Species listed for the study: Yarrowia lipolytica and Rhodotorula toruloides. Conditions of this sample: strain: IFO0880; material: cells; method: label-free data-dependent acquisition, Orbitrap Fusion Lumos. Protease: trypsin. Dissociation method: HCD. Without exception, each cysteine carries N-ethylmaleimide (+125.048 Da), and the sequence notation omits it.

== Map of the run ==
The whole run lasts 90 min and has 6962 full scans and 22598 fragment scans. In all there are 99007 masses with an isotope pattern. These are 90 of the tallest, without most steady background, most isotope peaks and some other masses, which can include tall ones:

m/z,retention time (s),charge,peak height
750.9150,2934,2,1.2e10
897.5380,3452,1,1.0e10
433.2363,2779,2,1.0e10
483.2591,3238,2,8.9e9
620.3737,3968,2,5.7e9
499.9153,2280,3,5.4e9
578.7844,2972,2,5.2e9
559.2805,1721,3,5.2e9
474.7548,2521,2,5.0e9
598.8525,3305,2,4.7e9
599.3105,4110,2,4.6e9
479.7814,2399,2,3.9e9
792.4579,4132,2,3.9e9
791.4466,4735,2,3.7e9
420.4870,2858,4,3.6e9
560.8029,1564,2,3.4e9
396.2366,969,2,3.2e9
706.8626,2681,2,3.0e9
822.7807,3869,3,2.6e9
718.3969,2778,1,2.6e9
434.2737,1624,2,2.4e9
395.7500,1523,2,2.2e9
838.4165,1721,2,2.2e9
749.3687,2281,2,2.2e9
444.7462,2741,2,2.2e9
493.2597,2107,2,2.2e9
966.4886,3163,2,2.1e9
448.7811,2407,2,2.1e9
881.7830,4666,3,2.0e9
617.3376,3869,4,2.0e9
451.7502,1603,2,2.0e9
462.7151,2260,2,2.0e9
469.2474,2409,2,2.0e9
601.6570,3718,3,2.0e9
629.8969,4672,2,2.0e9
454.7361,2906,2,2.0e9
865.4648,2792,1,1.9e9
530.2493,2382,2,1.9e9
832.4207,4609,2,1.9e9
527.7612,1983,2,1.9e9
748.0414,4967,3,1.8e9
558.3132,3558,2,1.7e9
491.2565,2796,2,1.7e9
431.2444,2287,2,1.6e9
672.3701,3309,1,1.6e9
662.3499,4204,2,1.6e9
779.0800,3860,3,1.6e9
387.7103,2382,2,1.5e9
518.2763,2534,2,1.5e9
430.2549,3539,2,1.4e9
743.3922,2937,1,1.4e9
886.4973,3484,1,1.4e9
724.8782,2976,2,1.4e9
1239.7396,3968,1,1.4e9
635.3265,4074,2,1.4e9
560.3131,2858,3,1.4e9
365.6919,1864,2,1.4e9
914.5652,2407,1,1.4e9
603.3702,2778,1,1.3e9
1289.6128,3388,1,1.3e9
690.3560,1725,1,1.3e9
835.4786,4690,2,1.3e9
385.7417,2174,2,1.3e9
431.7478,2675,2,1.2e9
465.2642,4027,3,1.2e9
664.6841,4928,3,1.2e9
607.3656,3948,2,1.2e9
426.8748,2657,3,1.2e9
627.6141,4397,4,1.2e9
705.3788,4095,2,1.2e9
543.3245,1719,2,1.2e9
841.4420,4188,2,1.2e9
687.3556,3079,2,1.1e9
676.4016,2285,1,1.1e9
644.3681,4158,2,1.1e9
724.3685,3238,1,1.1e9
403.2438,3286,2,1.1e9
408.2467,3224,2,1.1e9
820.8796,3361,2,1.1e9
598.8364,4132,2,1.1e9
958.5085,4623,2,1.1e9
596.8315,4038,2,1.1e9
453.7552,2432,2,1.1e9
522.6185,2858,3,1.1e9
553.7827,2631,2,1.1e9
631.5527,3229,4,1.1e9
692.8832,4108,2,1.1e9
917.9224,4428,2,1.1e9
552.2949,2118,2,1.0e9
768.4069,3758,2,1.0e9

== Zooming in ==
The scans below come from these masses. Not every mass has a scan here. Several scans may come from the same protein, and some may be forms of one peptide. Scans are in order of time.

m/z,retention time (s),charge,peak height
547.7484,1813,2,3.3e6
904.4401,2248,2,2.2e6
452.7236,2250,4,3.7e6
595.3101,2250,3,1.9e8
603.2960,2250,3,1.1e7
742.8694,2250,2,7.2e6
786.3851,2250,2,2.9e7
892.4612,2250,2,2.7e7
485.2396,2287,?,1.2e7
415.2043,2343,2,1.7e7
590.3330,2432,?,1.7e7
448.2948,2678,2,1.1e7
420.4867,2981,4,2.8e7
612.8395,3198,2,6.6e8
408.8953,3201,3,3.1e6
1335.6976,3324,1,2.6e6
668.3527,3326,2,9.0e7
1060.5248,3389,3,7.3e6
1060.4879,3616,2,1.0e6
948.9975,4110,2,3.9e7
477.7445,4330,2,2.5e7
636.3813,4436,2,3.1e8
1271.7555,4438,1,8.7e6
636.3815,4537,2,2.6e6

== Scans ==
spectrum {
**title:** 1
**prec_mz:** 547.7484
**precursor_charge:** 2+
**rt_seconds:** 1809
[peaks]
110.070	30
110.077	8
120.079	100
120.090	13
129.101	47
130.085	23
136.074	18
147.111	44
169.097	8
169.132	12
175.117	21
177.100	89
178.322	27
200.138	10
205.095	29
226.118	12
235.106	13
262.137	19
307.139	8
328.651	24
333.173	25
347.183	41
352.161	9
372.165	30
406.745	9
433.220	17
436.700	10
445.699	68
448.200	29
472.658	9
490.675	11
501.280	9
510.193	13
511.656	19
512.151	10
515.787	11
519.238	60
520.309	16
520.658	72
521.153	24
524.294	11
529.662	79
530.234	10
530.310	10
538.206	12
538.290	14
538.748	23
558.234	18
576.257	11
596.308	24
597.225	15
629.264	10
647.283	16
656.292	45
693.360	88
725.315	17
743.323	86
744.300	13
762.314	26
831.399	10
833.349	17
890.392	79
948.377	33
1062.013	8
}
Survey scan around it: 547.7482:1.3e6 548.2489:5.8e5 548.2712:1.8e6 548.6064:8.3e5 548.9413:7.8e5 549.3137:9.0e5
Leading candidate: GFFSHADADK
Confidence: 99%
Close rivals: nothing close
Protein: Phytanoyl-CoA dioxygenase (AAT19DRAFT_11209, A0A2S9ZXH1)
Interpreted peaks: y1 = 147.111, y2 = 262.137, y3 = 333.173, y4 = 448.200, y5 = 519.238, y6 = 656.292, y6++ = 328.651, y7 = 743.323, y7++ = 372.165, y8 = 890.392, y8++ = 445.699, b2 = 205.095, b3 = 352.161, b6 = 647.283, b7 = 762.314, b8 = 833.349, b9 = 948.377, y1-H2O = 129.101, y1-NH3 = 130.085, y7-H2O = 725.315, b7-H2O = 744.300, a2 = 177.100, FS internal = 235.106, H immonium = 110.070, F immonium = 120.079

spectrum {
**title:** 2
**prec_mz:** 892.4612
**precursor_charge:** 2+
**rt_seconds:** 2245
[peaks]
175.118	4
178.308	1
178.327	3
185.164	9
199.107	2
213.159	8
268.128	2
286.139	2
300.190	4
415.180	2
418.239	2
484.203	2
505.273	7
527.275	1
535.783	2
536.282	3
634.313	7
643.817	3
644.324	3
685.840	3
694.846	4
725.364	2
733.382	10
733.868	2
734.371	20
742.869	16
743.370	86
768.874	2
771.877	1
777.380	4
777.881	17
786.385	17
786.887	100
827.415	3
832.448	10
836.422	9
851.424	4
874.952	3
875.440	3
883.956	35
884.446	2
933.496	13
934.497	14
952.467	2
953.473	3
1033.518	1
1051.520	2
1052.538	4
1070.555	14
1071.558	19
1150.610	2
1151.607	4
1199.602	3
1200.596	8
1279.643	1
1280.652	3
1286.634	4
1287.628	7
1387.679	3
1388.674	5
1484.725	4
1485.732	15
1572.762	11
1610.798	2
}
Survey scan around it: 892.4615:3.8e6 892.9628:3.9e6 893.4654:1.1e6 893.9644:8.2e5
Leading candidate: LVSPTSEHTVVESSGVR
Confidence: 99%
Close rivals: nothing close
Protein: Coatomer subunit delta (AAT19DRAFT_10732, A0A2S9ZZL6)
Interpreted peaks: y1 = 175.118, y4 = 418.239, y5 = 505.273, y6 = 634.313, y7 = 733.382, y8 = 832.448, y9 = 933.496, y10 = 1070.555, y10++ = 535.783, y11 = 1199.602, y12 = 1286.634, y12++ = 643.817, y13 = 1387.679, y14 = 1484.725, y14++ = 742.869, y15++ = 786.385, b2 = 213.159, b3 = 300.190, b8 = 851.424, b9 = 952.467, b11 = 1150.610, b12 = 1279.643, y10-H2O = 1052.538, y10-NH3++ = 527.275, y14-H2O++ = 733.868, y15-H2O++ = 777.380, y15-NH3++ = 777.881, y16-NH3++ = 827.415, b10-H2O = 1033.518, a2 = 185.164, precursor-NH3++ = 883.956, PT internal = 199.107, SPT-H2O internal = 268.128, SPT internal = 286.139, PTSE internal = 415.180, y12++ M+1 = 644.324, y9 M+1 = 934.497

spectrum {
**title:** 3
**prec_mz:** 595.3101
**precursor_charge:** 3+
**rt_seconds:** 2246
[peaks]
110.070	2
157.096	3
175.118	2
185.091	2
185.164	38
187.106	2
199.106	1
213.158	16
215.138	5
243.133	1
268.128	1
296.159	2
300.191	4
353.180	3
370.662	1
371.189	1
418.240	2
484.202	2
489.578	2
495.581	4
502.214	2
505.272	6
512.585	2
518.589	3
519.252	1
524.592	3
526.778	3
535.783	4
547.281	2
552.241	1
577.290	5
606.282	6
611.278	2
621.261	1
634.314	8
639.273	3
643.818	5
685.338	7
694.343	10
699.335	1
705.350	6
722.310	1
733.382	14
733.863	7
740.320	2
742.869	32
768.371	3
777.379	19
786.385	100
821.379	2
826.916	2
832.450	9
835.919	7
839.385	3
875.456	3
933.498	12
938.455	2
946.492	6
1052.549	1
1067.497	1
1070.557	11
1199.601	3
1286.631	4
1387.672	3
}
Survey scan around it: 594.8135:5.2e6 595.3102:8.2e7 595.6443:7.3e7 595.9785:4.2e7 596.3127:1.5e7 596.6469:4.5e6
The same neutral mass as scan 2, at another charge and at about the same time. Shared peaks include scan 2's y10, y10++, y11, y12, y12++, y13, y14++ and y15++.
Leading candidate: LVSPTSEHTVVESSGVR
Confidence: 99%
Close rivals: nothing close
Protein: Coatomer subunit delta (AAT19DRAFT_10732, A0A2S9ZZL6)
Interpreted peaks: y1 = 175.118, y4 = 418.240, y5 = 505.272, y6 = 634.314, y7 = 733.382, y8 = 832.450, y9 = 933.498, y10 = 1070.557, y10++ = 535.783, y11 = 1199.601, y12 = 1286.631, y12++ = 643.818, y13 = 1387.672, y13++ = 694.343, y14++ = 742.869, y14+++ = 495.581, y15++ = 786.385, y15+++ = 524.592, y16++ = 835.919, b2 = 213.158, b3 = 300.191, y10-H2O = 1052.549, y10-H2O++ = 526.778, y13-H2O++ = 685.338, y14-H2O++ = 733.863, y15-H2O++ = 777.379, y16-H2O++ = 826.916, a2 = 185.164, GV internal = 157.096, SP internal = 185.091, VS internal = 187.106, PT internal = 199.106, PTSEH internal = 552.241, H immonium = 110.070

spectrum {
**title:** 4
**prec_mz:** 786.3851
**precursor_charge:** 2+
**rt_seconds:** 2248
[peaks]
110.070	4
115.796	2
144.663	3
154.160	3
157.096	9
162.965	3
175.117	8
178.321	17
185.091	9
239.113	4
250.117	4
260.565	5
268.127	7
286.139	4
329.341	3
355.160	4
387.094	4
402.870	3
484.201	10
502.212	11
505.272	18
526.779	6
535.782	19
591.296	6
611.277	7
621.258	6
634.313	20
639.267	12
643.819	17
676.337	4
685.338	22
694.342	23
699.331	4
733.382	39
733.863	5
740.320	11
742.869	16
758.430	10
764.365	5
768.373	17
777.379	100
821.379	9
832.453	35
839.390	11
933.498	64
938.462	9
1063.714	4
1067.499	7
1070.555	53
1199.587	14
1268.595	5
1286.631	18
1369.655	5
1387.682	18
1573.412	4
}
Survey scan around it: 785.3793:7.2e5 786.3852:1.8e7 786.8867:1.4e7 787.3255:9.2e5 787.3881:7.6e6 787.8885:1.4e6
Relative to scan 2, the neutral mass is about 212.15 Da lighter. The two peak together, so the shorter may have broken off the longer in the ion source. Shared peaks include scan 2's y8, y9, y10, y10++, y12, y12++, y13 and y14++. Shifted by that mass: that scan's b8 to 639.267 (b6 here), b9 to 740.320 (b7 here), b11 to 938.462 (b9 here), b12 to 1067.499 (b10 here).
Leading candidate: SPTSEHTVVESSGVR
Confidence: 99%
Close rivals: nothing close
Protein: Coatomer subunit delta (AAT19DRAFT_10732, A0A2S9ZZL6)
Interpreted peaks: y1 = 175.117, y5 = 505.272, y6 = 634.313, y7 = 733.382, y8 = 832.453, y9 = 933.498, y10 = 1070.555, y10++ = 535.782, y12 = 1286.631, y12++ = 643.819, y13 = 1387.682, y13++ = 694.342, y14++ = 742.869, b2 = 185.091, b3 = 286.139, b5 = 502.212, b6 = 639.267, b7 = 740.320, b8 = 839.390, b9 = 938.462, b10 = 1067.499, b14++ = 699.331, y10-H2O++ = 526.779, y11-H2O++ = 591.296, y13-H2O = 1369.655, y13-H2O++ = 685.338, y14-H2O++ = 733.863, b3-H2O = 268.127, b4-H2O = 355.160, b5-H2O = 484.201, b6-H2O = 621.258, b8-H2O = 821.379, a2 = 157.096, a6 = 611.277, precursor-H2O++ = 777.379, HT internal = 239.113, H immonium = 110.070

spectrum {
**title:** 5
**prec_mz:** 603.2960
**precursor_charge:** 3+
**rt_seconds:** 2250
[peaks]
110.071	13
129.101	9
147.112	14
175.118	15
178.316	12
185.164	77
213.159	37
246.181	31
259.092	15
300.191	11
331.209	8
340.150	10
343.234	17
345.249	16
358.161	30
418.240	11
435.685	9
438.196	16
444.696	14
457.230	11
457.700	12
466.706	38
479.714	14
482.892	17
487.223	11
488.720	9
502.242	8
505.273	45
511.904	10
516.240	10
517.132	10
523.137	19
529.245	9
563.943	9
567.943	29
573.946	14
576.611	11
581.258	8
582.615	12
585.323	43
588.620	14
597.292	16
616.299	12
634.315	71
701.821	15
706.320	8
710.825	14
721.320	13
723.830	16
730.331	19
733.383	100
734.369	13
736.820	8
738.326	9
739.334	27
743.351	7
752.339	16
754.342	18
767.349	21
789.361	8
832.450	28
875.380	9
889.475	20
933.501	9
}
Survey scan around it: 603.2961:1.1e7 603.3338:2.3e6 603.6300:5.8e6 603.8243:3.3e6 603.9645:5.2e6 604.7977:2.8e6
Compared with scan 3, this peptide measures about 23.96 Da heavier. Shared peaks include that scan's b3, y1, y4, y5, y6, y7, y8 and y9. Moved by the same mass, divided by the ion's charge: scan 3's y13++ to 706.320.
Leading candidate: LVSPTSEHTVVESSGVR with an aluminium ion in place of three protons (+23.958 Da) (unlocalised)
Confidence: 90%
Close rivals: nothing close
Protein: Coatomer subunit delta (AAT19DRAFT_10732, A0A2S9ZZL6)
Interpreted peaks: y1 = 175.118, y3 = 331.209, y4 = 418.240, y5 = 505.273, y6 = 634.315, y7 = 733.383, y8 = 832.450, y9 = 933.501, y13++ = 706.320, b2 = 213.159, b3 = 300.191, b6 = 585.323, b7 = 738.326, b8 = 875.380, b8++ = 438.196, b9++ = 488.720, b14++ = 739.334, y6-H2O = 616.299, y15-H2O++ = 789.361, b9-H2O++ = 479.714, b10-H2O++ = 529.245, b14-H2O++ = 730.331, a2 = 185.164, precursor-H2O+++ = 597.292, H immonium = 110.071

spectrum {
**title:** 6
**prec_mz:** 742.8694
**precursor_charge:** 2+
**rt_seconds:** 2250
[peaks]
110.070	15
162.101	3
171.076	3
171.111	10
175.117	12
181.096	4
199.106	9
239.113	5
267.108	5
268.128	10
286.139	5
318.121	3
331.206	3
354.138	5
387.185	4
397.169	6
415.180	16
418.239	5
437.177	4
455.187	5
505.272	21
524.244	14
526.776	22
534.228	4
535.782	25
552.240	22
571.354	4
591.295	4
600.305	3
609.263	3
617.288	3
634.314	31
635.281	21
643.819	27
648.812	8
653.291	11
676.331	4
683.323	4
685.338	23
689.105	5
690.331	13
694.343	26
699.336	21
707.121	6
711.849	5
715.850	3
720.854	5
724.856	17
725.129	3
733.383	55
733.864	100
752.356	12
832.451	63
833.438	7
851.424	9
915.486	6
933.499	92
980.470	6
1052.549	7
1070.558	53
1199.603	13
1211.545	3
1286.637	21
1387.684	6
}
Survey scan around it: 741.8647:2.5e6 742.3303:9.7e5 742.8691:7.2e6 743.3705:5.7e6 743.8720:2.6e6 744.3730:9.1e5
Relative to scan 4, this peptide measures about 87.03 Da lighter. The two peak together, so the shorter may have broken off the longer in the ion source. The peaks in common include that scan's y8, y9, y10, y10++, y12, y12++, y13 and y13++. Shifted by that mass: scan 4's b3 to 199.106 (b2 here), b5 to 415.180 (b4 here), b6 to 552.240 (b5 here), b7 to 653.291 (b6 here), b8 to 752.356 (b7 here).
Leading candidate: PTSEHTVVESSGVR
Confidence: 99%
Close rivals: nothing close
Protein: Coatomer subunit delta (AAT19DRAFT_10732, A0A2S9ZZL6)
Interpreted peaks: y1 = 175.117, y3 = 331.206, y4 = 418.239, y5 = 505.272, y6 = 634.314, y7 = 733.383, y8 = 832.451, y9 = 933.499, y10 = 1070.558, y10++ = 535.782, y11 = 1199.603, y11++ = 600.305, y12 = 1286.637, y12++ = 643.819, y13 = 1387.684, y13++ = 694.343, b2 = 199.106, b3 = 286.139, b4 = 415.180, b5 = 552.240, b6 = 653.291, b7 = 752.356, b8 = 851.424, b9 = 980.470, b12 = 1211.545, y6-NH3 = 617.288, y9-H2O = 915.486, y10-H2O = 1052.549, y10-H2O++ = 526.776, y11-H2O++ = 591.295, y13-H2O++ = 685.338, b2-H2O = 181.096, b3-H2O = 268.128, b4-H2O = 397.169, b5-H2O = 534.228, b6-H2O = 635.281, a2 = 171.111, a4 = 387.185, a5 = 524.244, precursor-H2O++ = 733.864, HT internal = 239.113, EH internal = 267.108, SEH internal = 354.138, TSEH internal = 455.187, H immonium = 110.070

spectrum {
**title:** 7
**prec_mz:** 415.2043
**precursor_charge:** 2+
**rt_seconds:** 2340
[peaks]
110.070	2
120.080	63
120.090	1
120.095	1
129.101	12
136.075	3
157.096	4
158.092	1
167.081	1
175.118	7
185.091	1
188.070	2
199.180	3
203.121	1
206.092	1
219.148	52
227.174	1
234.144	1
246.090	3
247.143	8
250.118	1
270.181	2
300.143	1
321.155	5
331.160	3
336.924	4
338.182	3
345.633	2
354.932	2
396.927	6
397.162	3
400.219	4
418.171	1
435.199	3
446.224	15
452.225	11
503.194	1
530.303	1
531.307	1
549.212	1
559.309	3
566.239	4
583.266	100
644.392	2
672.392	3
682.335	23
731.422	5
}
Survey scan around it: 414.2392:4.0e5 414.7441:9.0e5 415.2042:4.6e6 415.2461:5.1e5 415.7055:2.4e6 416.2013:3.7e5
Leading candidate: no peptide assigned

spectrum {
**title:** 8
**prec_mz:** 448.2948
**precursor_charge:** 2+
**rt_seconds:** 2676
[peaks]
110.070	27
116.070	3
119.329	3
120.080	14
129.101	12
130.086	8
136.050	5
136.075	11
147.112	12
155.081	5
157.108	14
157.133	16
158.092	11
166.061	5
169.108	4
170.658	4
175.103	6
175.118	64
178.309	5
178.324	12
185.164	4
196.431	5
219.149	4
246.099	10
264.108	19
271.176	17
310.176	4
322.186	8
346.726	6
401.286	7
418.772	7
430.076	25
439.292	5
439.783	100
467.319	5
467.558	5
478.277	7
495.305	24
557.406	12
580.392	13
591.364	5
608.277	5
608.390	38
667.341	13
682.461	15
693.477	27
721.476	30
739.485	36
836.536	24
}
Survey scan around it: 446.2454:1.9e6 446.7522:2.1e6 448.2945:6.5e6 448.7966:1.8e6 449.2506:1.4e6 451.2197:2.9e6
Leading candidate: RGPLAILR
Confidence: 80%
Close rivals: nothing close
Protein: BY PROTMAP: gi|647402938|emb|CDR49126.1| RHTO0S23e01178g1_1 [Rhodosporidium toruloides] (FGENESH: predicted gene_1.48, A0A0K3C6B6), if the peptide is right
Interpreted peaks: y1 = 175.118, y3 = 401.286, y6 = 682.461, y7 = 739.485, b5 = 495.305, b6 = 608.390, b7 = 721.476, y1-H2O = 157.108, y1-NH3 = 158.092, y2-NH3 = 271.176, b5-NH3 = 478.277, b6-NH3 = 591.364, a6 = 580.392, a7 = 693.477, precursor-H2O++ = 439.292, precursor-NH3++ = 439.783, GP internal = 155.081

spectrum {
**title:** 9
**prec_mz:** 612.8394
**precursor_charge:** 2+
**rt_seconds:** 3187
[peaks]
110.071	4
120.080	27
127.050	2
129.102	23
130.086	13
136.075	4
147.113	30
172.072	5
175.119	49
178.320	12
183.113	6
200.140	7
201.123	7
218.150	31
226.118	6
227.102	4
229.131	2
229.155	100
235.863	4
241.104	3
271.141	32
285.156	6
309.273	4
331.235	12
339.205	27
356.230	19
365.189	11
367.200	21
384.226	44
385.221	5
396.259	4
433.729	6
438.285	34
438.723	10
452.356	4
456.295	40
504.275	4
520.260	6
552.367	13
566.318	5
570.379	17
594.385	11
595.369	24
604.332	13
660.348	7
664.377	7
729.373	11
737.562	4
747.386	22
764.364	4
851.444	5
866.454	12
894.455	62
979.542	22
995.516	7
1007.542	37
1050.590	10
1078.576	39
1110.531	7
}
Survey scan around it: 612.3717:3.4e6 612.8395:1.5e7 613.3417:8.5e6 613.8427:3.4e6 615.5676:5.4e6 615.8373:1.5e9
Leading candidate: REVFQSFLAK
Confidence: 99%
Close rivals: nothing close
Protein: (2E,6E)-farnesyl diphosphate synthase (FGENESH: predicted gene_3.177, A0A0K3CBF5)
Interpreted peaks: y1 = 147.113, y2 = 218.150, y3 = 331.235, b3 = 385.221, b5 = 660.348, b6 = 747.386, b7 = 894.455, b8 = 1007.542, b8++ = 504.275, b9 = 1078.576, y1-H2O = 129.102, y1-NH3 = 130.086, y2-H2O = 200.140, y2-NH3 = 201.123, b6-H2O = 729.373, b6-H2O++ = 365.189, b7-H2O++ = 438.723, a7 = 866.454, a8 = 979.542, precursor-NH3++ = 604.332, F immonium = 120.080

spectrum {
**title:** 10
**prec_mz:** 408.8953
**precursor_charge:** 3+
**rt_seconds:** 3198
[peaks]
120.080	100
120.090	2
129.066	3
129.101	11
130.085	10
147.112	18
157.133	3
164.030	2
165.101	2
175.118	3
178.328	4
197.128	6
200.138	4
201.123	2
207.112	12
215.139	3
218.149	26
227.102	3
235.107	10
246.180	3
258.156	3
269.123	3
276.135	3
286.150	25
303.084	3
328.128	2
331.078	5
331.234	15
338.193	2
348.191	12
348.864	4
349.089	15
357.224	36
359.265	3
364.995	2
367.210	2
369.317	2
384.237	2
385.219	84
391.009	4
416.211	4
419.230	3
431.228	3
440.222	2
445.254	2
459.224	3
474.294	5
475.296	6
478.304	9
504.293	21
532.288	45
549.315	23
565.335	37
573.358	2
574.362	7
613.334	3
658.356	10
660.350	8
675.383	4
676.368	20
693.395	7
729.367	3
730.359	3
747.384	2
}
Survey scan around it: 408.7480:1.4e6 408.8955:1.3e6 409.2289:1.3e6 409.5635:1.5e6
The same neutral mass as scan 9, in a different charge state and at about the same time. Shared peaks include that scan's b3, b5, b6, y1, y2 and y3.
Leading candidate: REVFQSFLAK
Confidence: 99%
Close rivals: nothing close
Protein: (2E,6E)-farnesyl diphosphate synthase (FGENESH: predicted gene_3.177, A0A0K3CBF5)
Interpreted peaks: y1 = 147.112, y2 = 218.149, y3 = 331.234, y4 = 478.304, y5 = 565.335, y6 = 693.395, b2 = 286.150, b3 = 385.219, b4 = 532.288, b5 = 660.350, b6 = 747.384, y1-H2O = 129.101, y1-NH3 = 130.085, y2-H2O = 200.138, y2-NH3 = 201.123, y6-H2O = 675.383, y6-NH3 = 676.368, y6-H2O++ = 338.193, b2-NH3 = 269.123, b3-H2O = 367.210, b6-H2O = 729.367, b6-NH3 = 730.359, a2 = 258.156, a3 = 357.224, a4 = 504.293, SF-CO internal = 207.112, SF internal = 235.107, FQ internal = 276.135, SFL internal = 348.191, SFLA internal = 419.230, F immonium = 120.080

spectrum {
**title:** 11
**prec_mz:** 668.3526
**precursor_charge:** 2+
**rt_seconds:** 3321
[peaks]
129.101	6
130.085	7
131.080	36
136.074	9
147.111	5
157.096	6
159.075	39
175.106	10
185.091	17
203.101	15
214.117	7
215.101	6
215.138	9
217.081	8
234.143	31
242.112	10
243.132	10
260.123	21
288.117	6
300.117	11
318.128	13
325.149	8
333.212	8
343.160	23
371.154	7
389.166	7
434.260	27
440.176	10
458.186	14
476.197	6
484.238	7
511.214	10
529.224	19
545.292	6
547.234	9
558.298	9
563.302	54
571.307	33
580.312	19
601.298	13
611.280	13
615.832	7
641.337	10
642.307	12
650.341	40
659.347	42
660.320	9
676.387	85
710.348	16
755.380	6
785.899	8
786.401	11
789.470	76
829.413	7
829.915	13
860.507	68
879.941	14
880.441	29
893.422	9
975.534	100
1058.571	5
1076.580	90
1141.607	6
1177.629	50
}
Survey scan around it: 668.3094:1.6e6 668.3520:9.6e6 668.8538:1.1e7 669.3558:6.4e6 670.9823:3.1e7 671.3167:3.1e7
Leading candidate: SATTDALIETVSK
Confidence: 99%
Close rivals: nothing close
Protein: DNA ligase (Rt10032_c14g5280, A0A511KLK4)
Interpreted peaks: y1 = 147.111, y2 = 234.143, y3 = 333.212, y4 = 434.260, y5 = 563.302, y6 = 676.387, y7 = 789.470, y8 = 860.507, y9 = 975.534, y10 = 1076.580, y11 = 1177.629, b2 = 159.075, b3 = 260.123, b5 = 476.197, b6 = 547.234, b7 = 660.320, y1-H2O = 129.101, y1-NH3 = 130.085, y5-H2O = 545.292, y10-H2O = 1058.571, y11-H2O++ = 580.312, y12-H2O++ = 615.832, b3-H2O = 242.112, b4-H2O = 343.160, b5-H2O = 458.186, b6-H2O = 529.224, b7-H2O = 642.307, a2 = 131.080, precursor-H2O++ = 659.347, TT-CO internal = 175.106, TT-H2O internal = 185.091, TT internal = 203.101, IE-CO internal = 215.138, TD internal = 217.081, IE internal = 243.132, TDA internal = 288.117, TTD-H2O internal = 300.117, TTD internal = 318.128, ATTD internal = 389.166

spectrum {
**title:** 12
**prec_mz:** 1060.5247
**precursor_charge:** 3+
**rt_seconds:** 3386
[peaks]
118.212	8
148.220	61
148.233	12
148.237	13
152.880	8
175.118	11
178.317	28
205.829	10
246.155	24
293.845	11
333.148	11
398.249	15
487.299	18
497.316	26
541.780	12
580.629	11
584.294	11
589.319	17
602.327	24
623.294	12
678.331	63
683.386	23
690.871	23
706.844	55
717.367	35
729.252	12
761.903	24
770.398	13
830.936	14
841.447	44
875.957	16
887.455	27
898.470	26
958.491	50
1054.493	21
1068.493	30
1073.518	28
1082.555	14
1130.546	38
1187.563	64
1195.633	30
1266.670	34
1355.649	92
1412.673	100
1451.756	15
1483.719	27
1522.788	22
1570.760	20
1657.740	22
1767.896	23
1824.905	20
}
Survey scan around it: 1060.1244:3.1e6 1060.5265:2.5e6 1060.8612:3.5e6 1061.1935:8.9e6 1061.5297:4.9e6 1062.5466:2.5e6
Leading candidate: RAVAVGESAGPSLAGGAASSAGPAGGDAGLDDLQAR
Confidence: 99%
Close rivals: nothing close
Protein: Snf7-domain containing protein (FGENESH: predicted gene_3.386, A0A0K3C8L5)
Interpreted peaks: y1 = 175.118, y2 = 246.155, y4 = 487.299, y5 = 602.327, y8 = 887.455, y9 = 958.491, y10 = 1073.518, y11 = 1130.546, y12 = 1187.563, y14 = 1355.649, y14++ = 678.331, y15 = 1412.673, y15++ = 706.844, y16 = 1483.719, y17 = 1570.760, b4 = 398.249, b5 = 497.316, b7 = 683.386, b9 = 841.447, b10 = 898.470, b12 = 1082.555, b12++ = 541.780, b13 = 1195.633, b14 = 1266.670, b16++ = 690.871, b17 = 1451.756, b18 = 1522.788, b18++ = 761.903, b21 = 1767.896, b22 = 1824.905, b13-H2O++ = 589.319, b17-H2O++ = 717.367

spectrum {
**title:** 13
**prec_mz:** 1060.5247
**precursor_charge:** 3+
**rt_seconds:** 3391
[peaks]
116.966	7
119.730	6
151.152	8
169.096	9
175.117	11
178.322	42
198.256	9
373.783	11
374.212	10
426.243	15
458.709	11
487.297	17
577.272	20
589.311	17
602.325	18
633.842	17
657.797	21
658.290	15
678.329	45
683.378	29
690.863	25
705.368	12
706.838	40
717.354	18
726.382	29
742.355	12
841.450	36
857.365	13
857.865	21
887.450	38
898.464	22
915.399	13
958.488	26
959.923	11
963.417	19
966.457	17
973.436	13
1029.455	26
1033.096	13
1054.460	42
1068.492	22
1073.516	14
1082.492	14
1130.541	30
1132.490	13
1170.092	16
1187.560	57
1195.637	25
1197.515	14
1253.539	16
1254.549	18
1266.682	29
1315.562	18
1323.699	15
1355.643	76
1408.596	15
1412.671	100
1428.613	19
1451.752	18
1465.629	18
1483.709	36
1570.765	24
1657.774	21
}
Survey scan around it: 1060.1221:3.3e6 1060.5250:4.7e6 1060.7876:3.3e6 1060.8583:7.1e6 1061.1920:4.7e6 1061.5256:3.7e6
The same precursor as scan 12 and at about the same time. Recurring here: that scan's y10, y11, y12, y14, y14++, y15, y15++ and y16.
Leading candidate: RAVAVGESAGPSLAGGAASSAGPAGGDAGLDDLQAR
Confidence: 99%
Close rivals: nothing close
Protein: Snf7-domain containing protein (FGENESH: predicted gene_3.386, A0A0K3C8L5)
Interpreted peaks: y1 = 175.117, y3 = 374.212, y4 = 487.297, y5 = 602.325, y6 = 717.354, y8 = 887.450, y9 = 958.488, y10 = 1073.516, y11 = 1130.541, y12 = 1187.560, y14 = 1355.643, y14++ = 678.329, y15 = 1412.671, y15++ = 706.838, y16 = 1483.709, y16++ = 742.355, y18 = 1657.774, b7 = 683.378, b9 = 841.450, b10 = 898.464, b13 = 1195.637, b14 = 1266.682, b14++ = 633.842, b15 = 1323.699, b16++ = 690.863, b17 = 1451.752, b17++ = 726.382, b13-H2O++ = 589.311, PA internal = 169.096

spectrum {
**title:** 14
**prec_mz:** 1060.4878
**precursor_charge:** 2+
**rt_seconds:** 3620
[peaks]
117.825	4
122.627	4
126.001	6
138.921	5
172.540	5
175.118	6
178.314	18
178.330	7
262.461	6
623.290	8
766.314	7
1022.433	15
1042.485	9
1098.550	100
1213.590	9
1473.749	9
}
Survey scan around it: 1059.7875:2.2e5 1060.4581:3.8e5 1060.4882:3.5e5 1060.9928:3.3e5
Leading candidate: MEGNNTFLDPPEAANVTSGR
Confidence: 60%
Close rivals: nothing close
Protein: BY PROTMAP: gi|647402938|emb|CDR49126.1| RHTO0S23e01178g1_1 [Rhodosporidium toruloides] (FGENESH: predicted gene_1.48, A0A0K3C6B6), if the peptide is right
Interpreted peaks: y1 = 175.118, y11 = 1098.550, y12 = 1213.590, y14 = 1473.749, b9 = 1022.433

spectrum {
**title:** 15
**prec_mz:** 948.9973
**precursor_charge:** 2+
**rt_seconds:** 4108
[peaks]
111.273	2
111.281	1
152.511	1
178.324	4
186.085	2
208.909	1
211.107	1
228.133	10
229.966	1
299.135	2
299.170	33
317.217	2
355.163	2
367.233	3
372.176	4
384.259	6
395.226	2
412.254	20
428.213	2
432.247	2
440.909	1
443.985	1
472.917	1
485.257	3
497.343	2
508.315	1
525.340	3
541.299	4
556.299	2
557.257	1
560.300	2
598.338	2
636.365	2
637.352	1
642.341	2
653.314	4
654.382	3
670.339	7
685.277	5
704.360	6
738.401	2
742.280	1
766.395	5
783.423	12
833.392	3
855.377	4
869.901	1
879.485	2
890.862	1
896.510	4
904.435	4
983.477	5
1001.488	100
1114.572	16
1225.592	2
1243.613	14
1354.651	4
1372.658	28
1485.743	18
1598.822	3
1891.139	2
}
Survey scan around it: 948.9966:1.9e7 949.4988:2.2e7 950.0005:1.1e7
Leading candidate: INALIEEIPAEGSQDGLK
Confidence: 98%
Close rivals: nothing close
Protein: (2E,6E)-farnesyl diphosphate synthase (FGENESH: predicted gene_3.177, A0A0K3CBF5)
Interpreted peaks: y3 = 317.217, y4 = 432.247, y5 = 560.300, y7 = 704.360, y8 = 833.392, y9 = 904.435, y10 = 1001.488, y11 = 1114.572, y12 = 1243.613, y13 = 1372.658, y14 = 1485.743, y15 = 1598.822, b2 = 228.133, b3 = 299.170, b4 = 412.254, b5 = 525.340, b6 = 654.382, b7 = 783.423, b8 = 896.510, y10-H2O = 983.477, y12-H2O = 1225.592, y13-H2O = 1354.651, b2-NH3 = 211.107, b4-NH3 = 395.226, b5-NH3 = 508.315, b6-H2O = 636.365, b6-NH3 = 637.352, b7-NH3 = 766.395, b8-NH3 = 879.485, a4 = 384.259, a5 = 497.343, NA internal = 186.085, PAEG internal = 355.163, IEE internal = 372.176, LIEE internal = 485.257

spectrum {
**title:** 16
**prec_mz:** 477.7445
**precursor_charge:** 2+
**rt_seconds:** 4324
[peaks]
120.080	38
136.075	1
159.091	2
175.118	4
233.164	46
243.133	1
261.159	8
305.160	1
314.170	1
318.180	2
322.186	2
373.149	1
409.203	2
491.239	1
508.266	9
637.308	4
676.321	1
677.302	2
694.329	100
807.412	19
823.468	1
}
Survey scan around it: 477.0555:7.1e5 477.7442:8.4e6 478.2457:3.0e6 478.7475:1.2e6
Leading candidate: FLGEWFR
Confidence: 99%
Close rivals: nothing close
Protein: a variant or close relative of DNA ligase (Rt10032_c14g5280, A0A511KLK4)
Interpreted peaks: y1 = 175.118, y2 = 322.186, y3 = 508.266, y4 = 637.308, y5 = 694.329, y6 = 807.412, b2 = 261.159, b3 = 318.180, y2-NH3 = 305.160, y3-NH3 = 491.239, y5-H2O = 676.321, y5-NH3 = 677.302, a2 = 233.164, GEW internal = 373.149, F immonium = 120.080, W immonium = 159.091

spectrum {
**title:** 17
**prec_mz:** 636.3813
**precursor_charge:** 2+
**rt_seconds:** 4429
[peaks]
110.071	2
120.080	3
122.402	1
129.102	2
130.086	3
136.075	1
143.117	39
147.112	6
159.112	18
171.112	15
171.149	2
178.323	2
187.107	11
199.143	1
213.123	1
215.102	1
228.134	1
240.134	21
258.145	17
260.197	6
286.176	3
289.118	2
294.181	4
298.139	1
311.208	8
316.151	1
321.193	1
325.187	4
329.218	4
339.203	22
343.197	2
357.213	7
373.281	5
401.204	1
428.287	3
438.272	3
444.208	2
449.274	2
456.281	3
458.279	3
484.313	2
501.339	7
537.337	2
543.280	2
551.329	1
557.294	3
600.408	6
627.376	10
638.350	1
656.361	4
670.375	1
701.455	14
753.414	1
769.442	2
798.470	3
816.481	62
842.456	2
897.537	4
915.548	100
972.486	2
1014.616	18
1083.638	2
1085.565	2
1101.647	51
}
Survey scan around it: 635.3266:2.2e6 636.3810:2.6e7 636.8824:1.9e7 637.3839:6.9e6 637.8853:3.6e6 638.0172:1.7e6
Leading candidate: GISVVDTVQILK
Confidence: 99%
Close rivals: nothing close
Protein: (2E,6E)-farnesyl diphosphate synthase (FGENESH: predicted gene_3.177, A0A0K3CBF5)
Interpreted peaks: y1 = 147.112, y2 = 260.197, y3 = 373.281, y4 = 501.339, y5 = 600.408, y6 = 701.455, y7 = 816.481, y8 = 915.548, y8++ = 458.279, y9 = 1014.616, y10 = 1101.647, y10++ = 551.329, b2 = 171.112, b3 = 258.145, b4 = 357.213, b5 = 456.281, y1-H2O = 129.102, y1-NH3 = 130.086, y4-NH3 = 484.313, y7-H2O = 798.470, y8-H2O = 897.537, y8-H2O++ = 449.274, y10-H2O = 1083.638, b3-H2O = 240.134, b4-H2O = 339.203, b5-H2O = 438.272, b8-H2O = 753.414, a2 = 143.117, a4 = 329.218, a5 = 428.287, precursor-H2O++ = 627.376, SV-CO internal = 159.112, VV-CO internal = 171.149, SV internal = 187.107, VV internal = 199.143, VD internal = 215.102, VQ internal = 228.134, SVV internal = 286.176, VDT-H2O internal = 298.139, VDT internal = 316.151, SVVD internal = 401.204, DTVQ internal = 444.208

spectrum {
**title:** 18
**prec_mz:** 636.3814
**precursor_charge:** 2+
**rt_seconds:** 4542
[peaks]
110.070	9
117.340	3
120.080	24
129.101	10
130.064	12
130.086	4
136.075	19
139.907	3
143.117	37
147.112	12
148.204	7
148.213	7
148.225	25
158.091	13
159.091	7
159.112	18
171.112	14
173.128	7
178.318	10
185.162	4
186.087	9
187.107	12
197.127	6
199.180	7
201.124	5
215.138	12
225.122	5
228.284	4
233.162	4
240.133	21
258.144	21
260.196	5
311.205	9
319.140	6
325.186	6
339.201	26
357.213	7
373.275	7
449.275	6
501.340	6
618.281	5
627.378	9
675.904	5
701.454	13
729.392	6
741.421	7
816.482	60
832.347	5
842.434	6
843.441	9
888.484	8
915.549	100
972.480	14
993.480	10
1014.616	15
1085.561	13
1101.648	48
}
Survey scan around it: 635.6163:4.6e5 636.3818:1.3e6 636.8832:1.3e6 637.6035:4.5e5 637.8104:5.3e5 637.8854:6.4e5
Same precursor as scan 17, but 2 min later. The peaks in common include scan 17's y2, y3, y4, y6, y7, y8, y9 and y10.
Leading candidate: GISVVDTVQILK
Confidence: 99%
Close rivals: nothing close
Protein: (2E,6E)-farnesyl diphosphate synthase (FGENESH: predicted gene_3.177, A0A0K3CBF5)
Interpreted peaks: y1 = 147.112, y2 = 260.196, y3 = 373.275, y4 = 501.340, y6 = 701.454, y7 = 816.482, y8 = 915.549, y9 = 1014.616, y10 = 1101.648, b2 = 171.112, b3 = 258.144, b4 = 357.213, y1-H2O = 129.101, y1-NH3 = 130.086, y8-H2O++ = 449.275, b3-H2O = 240.133, b4-H2O = 339.201, a2 = 143.117, precursor-H2O++ = 627.378, SV-CO internal = 159.112, IS-CO internal = 173.128, SV internal = 187.107, IS internal = 201.124

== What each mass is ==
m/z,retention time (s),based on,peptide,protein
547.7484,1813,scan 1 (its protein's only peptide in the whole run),GFFSHADADK,Phytanoyl-CoA dioxygenase (A0A2S9ZXH1) (rests on one peptide)
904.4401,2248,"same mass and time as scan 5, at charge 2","LVSPTSEHTVVESSGVR and an aluminium ion in place of three protons (+23.958 Da), position not fixed by the fragments",Coatomer subunit delta (A0A2S9ZZL6)
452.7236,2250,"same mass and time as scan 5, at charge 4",LVSPTSEHTVVESSGVR + an aluminium ion in place of three protons (+23.958 Da) (site open),Coatomer subunit delta (A0A2S9ZZL6)
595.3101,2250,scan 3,LVSPTSEHTVVESSGVR,Coatomer subunit delta (A0A2S9ZZL6)
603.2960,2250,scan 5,"LVSPTSEHTVVESSGVR plus an aluminium ion in place of three protons (+23.958 Da), site not determined",Coatomer subunit delta (A0A2S9ZZL6)
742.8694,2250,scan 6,PTSEHTVVESSGVR,Coatomer subunit delta (A0A2S9ZZL6)
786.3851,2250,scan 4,SPTSEHTVVESSGVR,Coatomer subunit delta (A0A2S9ZZL6)
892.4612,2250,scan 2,LVSPTSEHTVVESSGVR,Coatomer subunit delta (A0A2S9ZZL6)
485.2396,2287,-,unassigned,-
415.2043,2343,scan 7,unassigned,-
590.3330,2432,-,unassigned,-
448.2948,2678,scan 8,RGPLAILR (uncertain),"BY PROTMAP: gi|647402938|emb|CDR49126.1| RHTO0S23e01178g1_1 [Rhodosporidium toruloides] (A0A0K3C6B6), if the peptide is right"
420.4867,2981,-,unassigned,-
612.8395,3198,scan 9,REVFQSFLAK,"(2E,6E)-farnesyl diphosphate synthase (A0A0K3CBF5)"
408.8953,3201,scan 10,REVFQSFLAK,"(2E,6E)-farnesyl diphosphate synthase (A0A0K3CBF5)"
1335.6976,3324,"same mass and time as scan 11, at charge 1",SATTDALIETVSK,DNA ligase (A0A511KLK4)
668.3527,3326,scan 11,SATTDALIETVSK,DNA ligase (A0A511KLK4)
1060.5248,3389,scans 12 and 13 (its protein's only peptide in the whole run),RAVAVGESAGPSLAGGAASSAGPAGGDAGLDDLQAR,Snf7-domain containing protein (A0A0K3C8L5) (rests on one peptide)
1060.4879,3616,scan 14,MEGNNTFLDPPEAANVTSGR (uncertain),"BY PROTMAP: gi|647402938|emb|CDR49126.1| RHTO0S23e01178g1_1 [Rhodosporidium toruloides] (A0A0K3C6B6), if the peptide is right"
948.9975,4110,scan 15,INALIEEIPAEGSQDGLK,"(2E,6E)-farnesyl diphosphate synthase (A0A0K3CBF5)"
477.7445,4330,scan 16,FLGEWFR,a variant or close relative of DNA ligase (A0A511KLK4)
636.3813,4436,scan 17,GISVVDTVQILK,"(2E,6E)-farnesyl diphosphate synthase (A0A0K3CBF5)"
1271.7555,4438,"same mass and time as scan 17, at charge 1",GISVVDTVQILK,"(2E,6E)-farnesyl diphosphate synthase (A0A0K3CBF5)"
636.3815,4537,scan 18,GISVVDTVQILK,"(2E,6E)-farnesyl diphosphate synthase (A0A0K3CBF5)"

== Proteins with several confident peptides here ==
- Scans 2, 3, 4, 5 and 6: 3 peptides of Coatomer subunit delta (AAT19DRAFT_10732, A0A2S9ZZL6). These scans cover residues 39-55 of its 557 residues.
- Scans 9, 10, 15, 17 and 18: 3 peptides of (2E,6E)-farnesyl diphosphate synthase (FGENESH: predicted gene_3.177, A0A0K3CBF5). These scans cover residues 54-65 and 317-344 of its 350 residues.
- Scans 11 and 16: 2 peptides of DNA ligase (Rt10032_c14g5280, A0A511KLK4) or of its close relatives.